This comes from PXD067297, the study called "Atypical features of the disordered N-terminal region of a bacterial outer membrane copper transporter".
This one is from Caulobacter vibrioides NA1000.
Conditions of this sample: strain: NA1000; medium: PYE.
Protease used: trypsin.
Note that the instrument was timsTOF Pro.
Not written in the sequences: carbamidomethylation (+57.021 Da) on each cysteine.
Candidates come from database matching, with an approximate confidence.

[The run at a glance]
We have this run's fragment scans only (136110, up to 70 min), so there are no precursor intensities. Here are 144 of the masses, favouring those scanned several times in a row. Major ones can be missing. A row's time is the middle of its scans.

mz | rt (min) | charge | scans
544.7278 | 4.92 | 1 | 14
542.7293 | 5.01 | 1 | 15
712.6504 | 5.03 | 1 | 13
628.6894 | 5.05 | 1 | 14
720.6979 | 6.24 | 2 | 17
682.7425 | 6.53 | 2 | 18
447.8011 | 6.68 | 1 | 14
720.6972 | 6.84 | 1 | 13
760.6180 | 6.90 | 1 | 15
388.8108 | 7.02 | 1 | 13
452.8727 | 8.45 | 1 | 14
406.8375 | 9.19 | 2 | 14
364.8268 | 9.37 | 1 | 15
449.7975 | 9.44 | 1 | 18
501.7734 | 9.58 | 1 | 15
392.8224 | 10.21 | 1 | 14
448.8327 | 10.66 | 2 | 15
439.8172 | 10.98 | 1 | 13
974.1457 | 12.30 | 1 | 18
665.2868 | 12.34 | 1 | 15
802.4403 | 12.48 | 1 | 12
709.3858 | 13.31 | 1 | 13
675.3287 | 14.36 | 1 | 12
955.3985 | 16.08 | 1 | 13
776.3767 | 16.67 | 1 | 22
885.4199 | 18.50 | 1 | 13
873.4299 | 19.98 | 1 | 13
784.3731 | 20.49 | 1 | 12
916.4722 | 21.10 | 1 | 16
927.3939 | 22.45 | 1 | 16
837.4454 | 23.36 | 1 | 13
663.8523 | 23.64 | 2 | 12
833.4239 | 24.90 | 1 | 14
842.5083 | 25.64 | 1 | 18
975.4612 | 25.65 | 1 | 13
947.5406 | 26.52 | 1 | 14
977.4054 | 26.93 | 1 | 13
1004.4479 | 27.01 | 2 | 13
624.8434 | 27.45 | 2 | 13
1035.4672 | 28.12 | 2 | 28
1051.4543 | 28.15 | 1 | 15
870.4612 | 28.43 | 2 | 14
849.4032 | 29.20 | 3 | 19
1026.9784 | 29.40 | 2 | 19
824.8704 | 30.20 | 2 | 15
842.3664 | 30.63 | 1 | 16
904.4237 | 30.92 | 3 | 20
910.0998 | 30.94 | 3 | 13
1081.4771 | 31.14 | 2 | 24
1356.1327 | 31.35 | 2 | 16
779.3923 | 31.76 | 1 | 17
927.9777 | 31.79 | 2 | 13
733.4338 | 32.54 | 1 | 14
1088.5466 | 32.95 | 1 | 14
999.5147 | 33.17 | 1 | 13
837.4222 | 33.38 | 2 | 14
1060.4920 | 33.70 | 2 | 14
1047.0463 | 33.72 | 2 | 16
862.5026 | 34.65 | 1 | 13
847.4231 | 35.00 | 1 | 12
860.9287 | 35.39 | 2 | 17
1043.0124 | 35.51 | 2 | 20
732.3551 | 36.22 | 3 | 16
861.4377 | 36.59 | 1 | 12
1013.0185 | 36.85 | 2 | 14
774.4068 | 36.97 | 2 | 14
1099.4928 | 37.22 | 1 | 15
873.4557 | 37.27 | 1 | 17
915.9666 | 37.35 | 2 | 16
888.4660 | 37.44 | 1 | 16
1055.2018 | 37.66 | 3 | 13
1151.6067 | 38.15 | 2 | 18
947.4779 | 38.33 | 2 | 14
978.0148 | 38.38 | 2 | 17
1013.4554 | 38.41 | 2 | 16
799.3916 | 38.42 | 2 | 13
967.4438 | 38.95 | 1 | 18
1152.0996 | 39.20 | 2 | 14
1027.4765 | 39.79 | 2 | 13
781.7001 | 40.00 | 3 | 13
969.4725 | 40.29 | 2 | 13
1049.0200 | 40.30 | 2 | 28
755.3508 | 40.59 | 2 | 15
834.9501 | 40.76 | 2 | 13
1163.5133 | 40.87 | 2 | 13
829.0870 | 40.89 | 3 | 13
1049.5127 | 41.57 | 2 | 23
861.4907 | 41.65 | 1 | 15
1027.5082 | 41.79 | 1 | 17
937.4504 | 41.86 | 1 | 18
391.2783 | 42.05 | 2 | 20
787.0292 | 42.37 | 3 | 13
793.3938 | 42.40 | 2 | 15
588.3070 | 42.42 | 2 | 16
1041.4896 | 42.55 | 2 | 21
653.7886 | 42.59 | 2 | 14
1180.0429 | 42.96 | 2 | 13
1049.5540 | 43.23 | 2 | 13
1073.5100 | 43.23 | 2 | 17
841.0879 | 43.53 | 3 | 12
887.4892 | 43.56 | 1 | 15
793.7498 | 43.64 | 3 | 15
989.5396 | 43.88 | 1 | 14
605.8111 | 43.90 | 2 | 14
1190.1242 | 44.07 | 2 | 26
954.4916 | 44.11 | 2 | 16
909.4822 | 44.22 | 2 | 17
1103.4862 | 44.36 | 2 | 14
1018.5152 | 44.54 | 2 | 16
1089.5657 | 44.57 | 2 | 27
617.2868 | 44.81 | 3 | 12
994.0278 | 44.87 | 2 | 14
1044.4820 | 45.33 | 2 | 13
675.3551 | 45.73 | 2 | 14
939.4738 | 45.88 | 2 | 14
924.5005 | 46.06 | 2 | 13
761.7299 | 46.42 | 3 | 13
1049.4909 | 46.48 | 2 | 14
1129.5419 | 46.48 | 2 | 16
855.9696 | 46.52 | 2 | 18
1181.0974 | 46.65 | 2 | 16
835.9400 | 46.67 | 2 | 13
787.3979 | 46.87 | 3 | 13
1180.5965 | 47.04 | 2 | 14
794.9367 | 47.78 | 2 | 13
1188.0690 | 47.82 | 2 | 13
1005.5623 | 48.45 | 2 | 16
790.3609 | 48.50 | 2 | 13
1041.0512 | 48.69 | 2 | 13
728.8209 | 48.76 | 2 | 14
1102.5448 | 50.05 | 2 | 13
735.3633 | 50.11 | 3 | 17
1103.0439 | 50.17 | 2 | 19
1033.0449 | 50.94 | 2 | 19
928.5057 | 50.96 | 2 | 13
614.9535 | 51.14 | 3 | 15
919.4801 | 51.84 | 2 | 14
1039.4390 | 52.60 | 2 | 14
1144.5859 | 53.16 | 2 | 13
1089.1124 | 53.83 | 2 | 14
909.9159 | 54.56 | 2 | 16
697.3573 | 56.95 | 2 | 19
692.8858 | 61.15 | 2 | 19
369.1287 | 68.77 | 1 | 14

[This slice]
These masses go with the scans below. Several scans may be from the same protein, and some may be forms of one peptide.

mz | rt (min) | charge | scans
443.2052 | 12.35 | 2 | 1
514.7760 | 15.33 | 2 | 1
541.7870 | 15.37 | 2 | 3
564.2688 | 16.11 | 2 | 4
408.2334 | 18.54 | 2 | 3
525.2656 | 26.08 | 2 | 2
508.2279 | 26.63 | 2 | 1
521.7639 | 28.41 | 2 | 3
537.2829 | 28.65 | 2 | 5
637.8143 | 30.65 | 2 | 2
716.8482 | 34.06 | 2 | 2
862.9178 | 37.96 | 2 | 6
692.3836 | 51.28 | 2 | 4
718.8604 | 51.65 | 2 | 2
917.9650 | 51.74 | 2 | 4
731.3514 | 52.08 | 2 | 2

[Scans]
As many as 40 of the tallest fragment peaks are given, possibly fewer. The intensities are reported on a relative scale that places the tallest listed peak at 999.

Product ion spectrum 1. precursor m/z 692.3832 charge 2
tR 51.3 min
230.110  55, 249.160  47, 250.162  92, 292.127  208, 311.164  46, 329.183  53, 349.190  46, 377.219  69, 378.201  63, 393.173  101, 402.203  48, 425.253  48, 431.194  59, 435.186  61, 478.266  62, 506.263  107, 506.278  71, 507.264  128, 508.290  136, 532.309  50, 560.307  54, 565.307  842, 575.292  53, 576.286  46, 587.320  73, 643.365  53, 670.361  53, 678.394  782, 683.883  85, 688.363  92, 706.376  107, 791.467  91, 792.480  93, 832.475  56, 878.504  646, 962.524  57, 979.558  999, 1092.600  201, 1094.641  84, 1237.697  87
Ranking:
#1 GAYITSLIGYGLR (high, 99%)
From: Outer membrane protein assembly factor BamA (bamA, A0A0H3C9L0)
Ions assigned: 292.127 b3, 378.201 int. YIT, 478.266 a5, 506.263 b5, 508.290 y4, 565.307 y5, 575.292 b6-H2O, 678.394 y6, 683.883 precursor-NH3²⁺, 688.363 b7-H2O, 706.376 b7, 791.467 y7, 878.504 y8, 962.524 y9-NH3, 979.558 y9, 1237.697 y11-H2O

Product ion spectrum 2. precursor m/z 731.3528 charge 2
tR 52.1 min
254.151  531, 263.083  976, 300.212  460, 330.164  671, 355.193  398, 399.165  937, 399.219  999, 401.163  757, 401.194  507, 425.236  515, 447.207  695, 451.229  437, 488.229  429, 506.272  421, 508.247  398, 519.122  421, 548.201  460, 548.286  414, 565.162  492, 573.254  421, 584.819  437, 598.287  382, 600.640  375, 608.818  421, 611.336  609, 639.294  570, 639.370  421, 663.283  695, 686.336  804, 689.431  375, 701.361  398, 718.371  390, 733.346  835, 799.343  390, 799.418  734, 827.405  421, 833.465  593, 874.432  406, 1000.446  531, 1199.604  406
Ranking:
#1 TSPIDTALTDLADE (low, 55%)
From: Cysteine desulfurase subunit SufE (sufE, A0A0H3C7C1), if the peptide is right
Ions assigned: 263.083 y2, 330.164 int. IDT, 399.219 b4, 447.207 y4, 611.336 int. PIDTAL, 663.283 y6, 686.336 b7, 799.418 b8, 1199.604 b12

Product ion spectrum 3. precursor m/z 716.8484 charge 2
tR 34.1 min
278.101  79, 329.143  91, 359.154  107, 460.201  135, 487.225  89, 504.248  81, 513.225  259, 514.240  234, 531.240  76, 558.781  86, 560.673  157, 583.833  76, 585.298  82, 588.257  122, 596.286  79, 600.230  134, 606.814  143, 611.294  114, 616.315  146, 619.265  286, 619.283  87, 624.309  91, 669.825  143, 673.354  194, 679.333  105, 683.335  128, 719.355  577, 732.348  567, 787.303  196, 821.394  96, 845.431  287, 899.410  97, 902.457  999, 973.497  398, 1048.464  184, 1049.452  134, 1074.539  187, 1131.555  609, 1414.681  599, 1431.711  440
Ranking:
#1 SDVGTAGLLDDVDR (high, 99%)
From: Outer membrane protein assembly factor BamA (bamA, A0A0H3C9L0)
Ions assigned: 359.154 b4, 460.201 b5, 513.225 b6-H2O, 531.240 b6, 588.257 b7, 606.814 y12-H2O²⁺, 619.265 y5, 683.335 b8-H2O, 732.348 y6, 845.431 y7, 902.457 y8, 973.497 y9, 1074.539 y10, 1131.555 y11

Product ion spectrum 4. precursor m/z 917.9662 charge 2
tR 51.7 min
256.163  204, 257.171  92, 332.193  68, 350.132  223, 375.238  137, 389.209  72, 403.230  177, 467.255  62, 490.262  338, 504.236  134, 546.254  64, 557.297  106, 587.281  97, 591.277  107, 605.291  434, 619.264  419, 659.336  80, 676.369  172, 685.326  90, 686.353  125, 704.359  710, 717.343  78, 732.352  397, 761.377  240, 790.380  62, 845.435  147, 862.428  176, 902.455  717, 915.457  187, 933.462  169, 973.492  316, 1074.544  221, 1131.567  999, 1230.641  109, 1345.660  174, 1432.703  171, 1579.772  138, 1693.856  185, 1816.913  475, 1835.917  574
Relative to scan 3, the neutral mass is about 402.24 Da heavier. Shared peaks include that scan's y5, y6, y7, y8, y9, y10 and y11. Shifted by that mass: scan 3's b4 to 761.377 (b8 here), b5 to 862.428 (b9 here), b6 to 933.462 (b10 here).
Ranking:
#1 AALFSDVGTAGLLDDVDR (high, 99%)
From: Outer membrane protein assembly factor BamA (bamA, A0A0H3C9L0)
Ions assigned: 256.163 b3, 350.132 int. FSD, 375.238 a4, 389.209 y3, 403.230 b4, 490.262 b5, 504.236 y4, 587.281 b6-H2O, 605.291 b6, 619.264 y5, 676.369 a7, 686.353 b7-H2O, 704.359 b7, 732.352 y6, 761.377 b8, 790.380 y15²⁺, 845.435 y7, 862.428 b9, 902.455 y8, 915.457 b10-H2O, 933.462 b10, 973.492 y9, 1074.544 y10, 1131.567 y11, 1230.641 y12, 1345.660 y13, 1432.703 y14, 1579.772 y15

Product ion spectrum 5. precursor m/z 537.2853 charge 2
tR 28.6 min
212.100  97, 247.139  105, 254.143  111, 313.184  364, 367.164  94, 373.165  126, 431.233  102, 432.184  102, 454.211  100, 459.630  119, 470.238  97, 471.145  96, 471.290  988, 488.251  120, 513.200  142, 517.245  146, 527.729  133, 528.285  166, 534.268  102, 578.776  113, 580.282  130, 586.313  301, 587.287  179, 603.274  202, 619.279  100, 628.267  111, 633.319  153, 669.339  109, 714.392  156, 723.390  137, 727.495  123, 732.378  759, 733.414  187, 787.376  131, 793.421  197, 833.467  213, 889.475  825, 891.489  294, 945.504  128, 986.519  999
Ranking:
#1 SPGVFDPNIK (fairly high, 90%)
From: Outer membrane protein assembly factor BamA (bamA, A0A0H3C9L0)
Ions assigned: 212.100 int. PN, 470.238 b5-H2O, 471.290 y4, 488.251 b5, 528.285 precursor-H2O²⁺, 586.313 y5, 603.274 b6, 889.475 y8, 986.519 y9

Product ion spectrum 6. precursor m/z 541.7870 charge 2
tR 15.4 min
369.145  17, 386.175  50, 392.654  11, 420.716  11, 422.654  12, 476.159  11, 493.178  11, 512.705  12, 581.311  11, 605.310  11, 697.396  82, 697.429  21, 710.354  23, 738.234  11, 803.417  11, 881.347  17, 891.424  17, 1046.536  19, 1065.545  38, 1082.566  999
Ranking:
#1 RNDPINPTR (fairly high, 90%)
From: Outer membrane protein assembly factor BamA (bamA, A0A0H3C9L0)
Ions assigned: 369.145 b3-NH3, 386.175 b3, 697.396 y6, 710.354 b6, 891.424 b8-NH3, 1082.566 precursor

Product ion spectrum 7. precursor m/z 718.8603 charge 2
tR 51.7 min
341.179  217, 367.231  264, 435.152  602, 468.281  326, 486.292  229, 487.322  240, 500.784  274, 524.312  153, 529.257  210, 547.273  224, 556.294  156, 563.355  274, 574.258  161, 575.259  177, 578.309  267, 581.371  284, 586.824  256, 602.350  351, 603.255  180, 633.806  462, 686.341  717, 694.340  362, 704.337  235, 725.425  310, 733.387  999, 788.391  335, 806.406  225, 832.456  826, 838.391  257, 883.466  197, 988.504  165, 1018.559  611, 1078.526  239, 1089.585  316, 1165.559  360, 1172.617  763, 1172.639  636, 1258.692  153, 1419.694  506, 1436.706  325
Ranking:
#1 GLTSDMVMDILNK (high, 99%)
From: Endolytic murein transglycosylase (mltG, A0A0H3C7B6)
Ions assigned: 341.179 b4-H2O, 435.152 int. TSDM, 487.322 y4, 602.350 y5, 633.806 y11²⁺, 733.387 y6, 832.456 y7, 1078.526 y9, 1165.559 y10, 1436.706 precursor

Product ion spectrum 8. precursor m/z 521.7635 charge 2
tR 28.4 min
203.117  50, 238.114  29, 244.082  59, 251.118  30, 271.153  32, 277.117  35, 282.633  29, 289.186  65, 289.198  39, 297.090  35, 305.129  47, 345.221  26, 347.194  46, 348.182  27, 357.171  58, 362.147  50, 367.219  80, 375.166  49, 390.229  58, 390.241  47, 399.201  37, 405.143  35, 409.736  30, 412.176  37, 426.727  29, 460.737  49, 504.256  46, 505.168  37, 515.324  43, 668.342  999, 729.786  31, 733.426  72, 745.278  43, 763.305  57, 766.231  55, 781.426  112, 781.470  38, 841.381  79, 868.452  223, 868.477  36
Ranking:
#1 SSSIFMTAAK (high, 99%)
From: Endolytic murein transglycosylase (mltG, A0A0H3C7B6)
Ions assigned: 289.186 y3, 357.171 b4-H2O, 375.166 int. MTAA, 390.229 y4, 668.342 y6, 781.426 y7, 868.452 y8

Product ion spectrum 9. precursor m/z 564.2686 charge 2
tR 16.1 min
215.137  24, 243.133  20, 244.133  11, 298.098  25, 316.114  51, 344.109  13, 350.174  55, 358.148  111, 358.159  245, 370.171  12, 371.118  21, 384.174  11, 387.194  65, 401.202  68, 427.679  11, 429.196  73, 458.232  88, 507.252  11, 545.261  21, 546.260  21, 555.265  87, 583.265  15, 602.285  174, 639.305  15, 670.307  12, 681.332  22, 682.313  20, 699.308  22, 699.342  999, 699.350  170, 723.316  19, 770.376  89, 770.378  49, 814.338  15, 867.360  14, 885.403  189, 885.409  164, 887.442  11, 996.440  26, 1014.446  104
Ranking:
#1 IEDAPGSAPDR (high, 99%)
From: Outer membrane protein assembly factor BamA (bamA, A0A0H3C9L0)
Ions assigned: 215.137 a2, 243.133 b2, 316.114 int. EDA, 350.174 y7²⁺, 358.159 b3, 370.171 y3-NH3, 387.194 y3, 401.202 a4, 429.196 b4, 458.232 y4, 545.261 y5, 555.265 precursor-H2O²⁺, 583.265 b6, 602.285 y6, 670.307 b7, 681.332 y7-H2O, 682.313 y7-NH3, 699.342 y7, 770.378 y8, 885.409 y9, 996.440 y10-H2O, 1014.446 y10

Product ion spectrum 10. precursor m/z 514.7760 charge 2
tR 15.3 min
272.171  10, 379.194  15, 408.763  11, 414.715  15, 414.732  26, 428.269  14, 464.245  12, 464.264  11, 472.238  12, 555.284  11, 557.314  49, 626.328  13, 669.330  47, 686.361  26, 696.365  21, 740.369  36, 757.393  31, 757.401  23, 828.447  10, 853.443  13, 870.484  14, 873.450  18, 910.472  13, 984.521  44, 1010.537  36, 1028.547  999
Ranking:
#1 TGLAEERPR (high, 99%)
From: Endolytic murein transglycosylase (mltG, A0A0H3C7B6)
Ions assigned: 272.171 y2, 379.194 b7²⁺, 428.269 y3, 464.245 y8²⁺, 472.238 b5, 557.314 y4, 669.330 y5-NH3, 686.361 y5, 740.369 b7-NH3, 757.393 b7, 853.443 y7-NH3, 870.484 y7, 910.472 y8-NH3, 1028.547 precursor

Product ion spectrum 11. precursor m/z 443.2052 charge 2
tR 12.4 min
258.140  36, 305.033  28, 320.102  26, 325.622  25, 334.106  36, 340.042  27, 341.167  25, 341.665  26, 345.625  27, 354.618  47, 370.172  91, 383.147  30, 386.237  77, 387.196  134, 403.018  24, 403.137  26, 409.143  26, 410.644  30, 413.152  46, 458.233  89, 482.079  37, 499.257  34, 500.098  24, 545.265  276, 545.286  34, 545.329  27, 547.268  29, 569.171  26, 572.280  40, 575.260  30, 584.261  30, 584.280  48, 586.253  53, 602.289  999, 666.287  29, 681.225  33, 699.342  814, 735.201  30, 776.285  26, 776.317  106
Compared with scan 9, this peptide measures about 242.13 Da lighter. The peaks in common include that scan's y3, y4, y5, y6 and y7.
Ranking:
#1 DAPGSAPDR (high, 99%)
From: Outer membrane protein assembly factor BamA (bamA, A0A0H3C9L0)
Ions assigned: 341.167 y7-H2O²⁺, 341.665 y7-NH3²⁺, 370.172 y3-NH3, 387.196 y3, 458.233 y4, 545.265 y5, 584.280 y6-H2O, 602.289 y6, 699.342 y7

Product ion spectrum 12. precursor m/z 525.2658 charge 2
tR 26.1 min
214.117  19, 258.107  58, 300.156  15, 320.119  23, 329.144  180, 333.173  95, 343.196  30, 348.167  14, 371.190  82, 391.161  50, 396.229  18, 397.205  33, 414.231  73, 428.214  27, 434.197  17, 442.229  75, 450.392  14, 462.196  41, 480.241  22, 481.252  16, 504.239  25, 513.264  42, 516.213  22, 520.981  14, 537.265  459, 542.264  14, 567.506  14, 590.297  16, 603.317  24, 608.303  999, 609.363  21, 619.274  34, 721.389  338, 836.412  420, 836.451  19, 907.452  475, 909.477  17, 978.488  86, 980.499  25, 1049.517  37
Ranking:
#1 AAADIAGFDAK (high, 99%)
From: Cysteine desulfurase subunit SufE (sufE, A0A0H3C7C1)
Ions assigned: 214.117 b3, 258.107 int. AAD, 300.156 int. ADI, 329.144 b4, 333.173 y3, 371.190 int. AADI, 391.161 int. AGFD, 414.231 a5, 442.229 b5, 480.241 y4, 513.264 b6, 537.265 y5, 590.297 y6-H2O, 608.303 y6, 721.389 y7, 836.412 y8, 907.452 y9, 978.488 y10, 1049.517 precursor

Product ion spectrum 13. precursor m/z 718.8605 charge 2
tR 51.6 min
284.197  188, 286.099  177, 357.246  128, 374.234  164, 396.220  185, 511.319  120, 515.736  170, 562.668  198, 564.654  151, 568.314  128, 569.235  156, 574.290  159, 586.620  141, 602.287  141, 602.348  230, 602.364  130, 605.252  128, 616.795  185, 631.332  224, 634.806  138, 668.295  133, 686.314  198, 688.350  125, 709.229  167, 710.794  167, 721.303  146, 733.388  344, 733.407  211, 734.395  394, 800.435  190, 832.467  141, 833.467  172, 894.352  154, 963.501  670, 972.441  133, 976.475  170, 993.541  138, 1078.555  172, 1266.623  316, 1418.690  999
The same precursor as scan 7 and at about the same time. The peaks in common include scan 7's y5, y6 and y7.
Ranking:
#1 GLTSDMVMDILNK (high, 99%)
From: Endolytic murein transglycosylase (mltG, A0A0H3C7B6)
Ions assigned: 374.234 y3, 602.348 y5, 605.252 b6, 686.314 b7-H2O, 733.388 y6, 832.467 y7, 963.501 y8, 1266.623 y11

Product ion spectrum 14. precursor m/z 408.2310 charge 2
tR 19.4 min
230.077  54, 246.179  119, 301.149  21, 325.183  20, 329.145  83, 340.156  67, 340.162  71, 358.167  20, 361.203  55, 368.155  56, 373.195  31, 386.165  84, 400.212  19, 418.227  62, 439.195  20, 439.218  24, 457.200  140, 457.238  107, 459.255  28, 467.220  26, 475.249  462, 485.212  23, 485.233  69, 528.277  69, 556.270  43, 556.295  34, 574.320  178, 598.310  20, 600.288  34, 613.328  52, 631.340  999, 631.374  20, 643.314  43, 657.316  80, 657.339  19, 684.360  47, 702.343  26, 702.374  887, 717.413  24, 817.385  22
Ranking:
#1 LAGVGGDVK (high, 99%)
From: Outer membrane protein assembly factor BamA (bamA, A0A0H3C9L0)
Ions assigned: 230.077 int. GGD, 246.179 y2, 329.145 int. VGGD, 361.203 y3, 400.212 y4-H2O, 418.227 y4, 457.238 y5-H2O, 475.249 y5, 574.320 y6, 613.328 y7-H2O, 631.340 y7, 684.360 y8-H2O, 702.374 y8

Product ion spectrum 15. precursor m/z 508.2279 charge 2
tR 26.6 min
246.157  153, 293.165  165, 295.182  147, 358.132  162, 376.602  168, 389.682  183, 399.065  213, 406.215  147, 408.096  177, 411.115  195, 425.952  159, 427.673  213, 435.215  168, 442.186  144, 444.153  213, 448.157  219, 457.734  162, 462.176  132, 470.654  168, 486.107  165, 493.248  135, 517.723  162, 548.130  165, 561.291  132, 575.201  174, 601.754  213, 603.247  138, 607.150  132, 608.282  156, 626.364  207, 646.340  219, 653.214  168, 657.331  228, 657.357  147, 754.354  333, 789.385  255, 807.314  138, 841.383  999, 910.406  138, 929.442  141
Ranking:
#1 SSSFNSMGAK (medium, 75%)
From: Outer membrane protein assembly factor BamA (bamA, A0A0H3C9L0), if the peptide is right
Ions assigned: 406.215 y4, 493.248 y5, 754.354 y7, 841.383 y8, 910.406 y9-H2O

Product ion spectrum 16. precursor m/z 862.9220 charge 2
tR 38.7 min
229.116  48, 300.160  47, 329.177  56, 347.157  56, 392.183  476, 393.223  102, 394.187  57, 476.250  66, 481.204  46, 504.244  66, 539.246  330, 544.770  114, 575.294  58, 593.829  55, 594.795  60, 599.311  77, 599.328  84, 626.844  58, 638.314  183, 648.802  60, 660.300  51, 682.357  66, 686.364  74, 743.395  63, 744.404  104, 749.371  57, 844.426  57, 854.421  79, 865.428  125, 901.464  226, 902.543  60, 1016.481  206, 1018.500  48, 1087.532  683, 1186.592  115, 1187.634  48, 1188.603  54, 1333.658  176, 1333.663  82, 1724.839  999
Ranking:
#1 DLYFVADGTGGHVFAR (high, 99%)
From: Endolytic murein transglycosylase (mltG, A0A0H3C7B6)
Ions assigned: 229.116 b2, 392.183 b3, 393.223 y3, 539.246 b4, 638.314 b5, 686.364 y6, 743.395 y7, 844.426 y8, 854.421 precursor-NH3²⁺, 901.464 y9, 1016.481 y10, 1087.532 y11, 1186.592 y12, 1333.663 y13, 1724.839 precursor

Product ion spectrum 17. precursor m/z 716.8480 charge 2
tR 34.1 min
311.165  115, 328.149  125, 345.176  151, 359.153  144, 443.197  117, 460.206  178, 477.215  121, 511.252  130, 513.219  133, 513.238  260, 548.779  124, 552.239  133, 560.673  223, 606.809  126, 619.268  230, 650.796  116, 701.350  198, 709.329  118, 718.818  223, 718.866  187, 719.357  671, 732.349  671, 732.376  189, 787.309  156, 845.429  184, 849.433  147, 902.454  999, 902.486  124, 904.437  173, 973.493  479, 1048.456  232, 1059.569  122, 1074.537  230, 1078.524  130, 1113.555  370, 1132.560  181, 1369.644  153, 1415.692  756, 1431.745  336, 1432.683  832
The same precursor as scan 3 and at about the same time. Recurring here: scan 3's b4, b5, y5, y6, y7, y8, y9 and y10.
Ranking:
#1 SDVGTAGLLDDVDR (fairly high, 90%)
From: Outer membrane protein assembly factor BamA (bamA, A0A0H3C9L0)
Ions assigned: 359.153 b4, 460.206 b5, 513.238 b6-H2O, 606.809 y12-H2O²⁺, 619.268 y5, 701.350 b8, 732.349 y6, 845.429 y7, 902.454 y8, 973.493 y9, 1074.537 y10, 1113.555 y11-H2O, 1432.683 precursor

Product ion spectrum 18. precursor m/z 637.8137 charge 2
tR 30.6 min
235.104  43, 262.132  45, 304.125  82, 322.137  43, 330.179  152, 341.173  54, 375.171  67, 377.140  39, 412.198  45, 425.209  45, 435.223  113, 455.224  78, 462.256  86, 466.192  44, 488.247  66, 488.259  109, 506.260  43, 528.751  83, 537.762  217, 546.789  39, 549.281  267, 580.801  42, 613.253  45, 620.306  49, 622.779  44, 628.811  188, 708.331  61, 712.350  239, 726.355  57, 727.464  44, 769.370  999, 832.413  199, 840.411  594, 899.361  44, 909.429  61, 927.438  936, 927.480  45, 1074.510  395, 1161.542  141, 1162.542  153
Ranking:
#1 LSFSAGYSSIDK (high, 99%)
From: Outer membrane protein assembly factor BamA (bamA, A0A0H3C9L0)
Ions assigned: 322.137 int. SFS, 330.179 b3-H2O, 412.198 y8-NH3²⁺, 435.223 b4, 455.224 y9-H2O²⁺, 462.256 y4, 488.247 b5-H2O, 506.260 b5, 528.751 y10-H2O²⁺, 537.762 y10²⁺, 549.281 y5, 628.811 precursor-H2O²⁺, 708.331 b7-H2O, 712.350 y6, 769.370 y7, 840.411 y8, 909.429 y9-H2O, 927.438 y9, 1074.510 y10, 1161.542 y11, 1162.542 y11+i

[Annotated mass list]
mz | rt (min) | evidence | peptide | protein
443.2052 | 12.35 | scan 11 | DAPGSAPDR | bamA
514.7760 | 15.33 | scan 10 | TGLAEERPR | mltG
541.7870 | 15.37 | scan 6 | RNDPINPTR | bamA
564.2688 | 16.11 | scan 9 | IEDAPGSAPDR | bamA
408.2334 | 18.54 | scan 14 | LAGVGGDVK | bamA
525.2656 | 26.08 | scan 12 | AAADIAGFDAK | sufE
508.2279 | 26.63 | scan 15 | SSSFNSMGAK (uncertain) | bamA, if the peptide is right
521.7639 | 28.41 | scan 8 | SSSIFMTAAK | mltG
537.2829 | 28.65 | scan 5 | SPGVFDPNIK | bamA
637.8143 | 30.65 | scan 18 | LSFSAGYSSIDK | bamA
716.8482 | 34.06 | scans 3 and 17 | SDVGTAGLLDDVDR | bamA
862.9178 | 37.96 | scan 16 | DLYFVADGTGGHVFAR | mltG
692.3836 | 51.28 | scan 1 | GAYITSLIGYGLR | bamA
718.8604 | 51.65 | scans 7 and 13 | GLTSDMVMDILNK | mltG
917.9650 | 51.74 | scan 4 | AALFSDVGTAGLLDDVDR | bamA
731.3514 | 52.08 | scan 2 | TSPIDTALTDLADE (uncertain) | sufE, if the peptide is right

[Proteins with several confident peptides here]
- Scans 1, 3, 4, 5, 6, 9, 11, 14, 17 and 18: 9 peptides of Outer membrane protein assembly factor BamA (bamA, A0A0H3C9L0). These scans cover residues 416-426, 441-452, 570-582, 586-594, 604-612, 708-725 and 728-737 of its 787 residues. Scan 15 may belong here too.
- Scans 7, 8, 10, 13 and 16: 4 peptides of Endolytic murein transglycosylase (mltG, A0A0H3C7B6). These scans cover residues 92-101, 144-156, 230-238 and 316-331 of its 366 residues.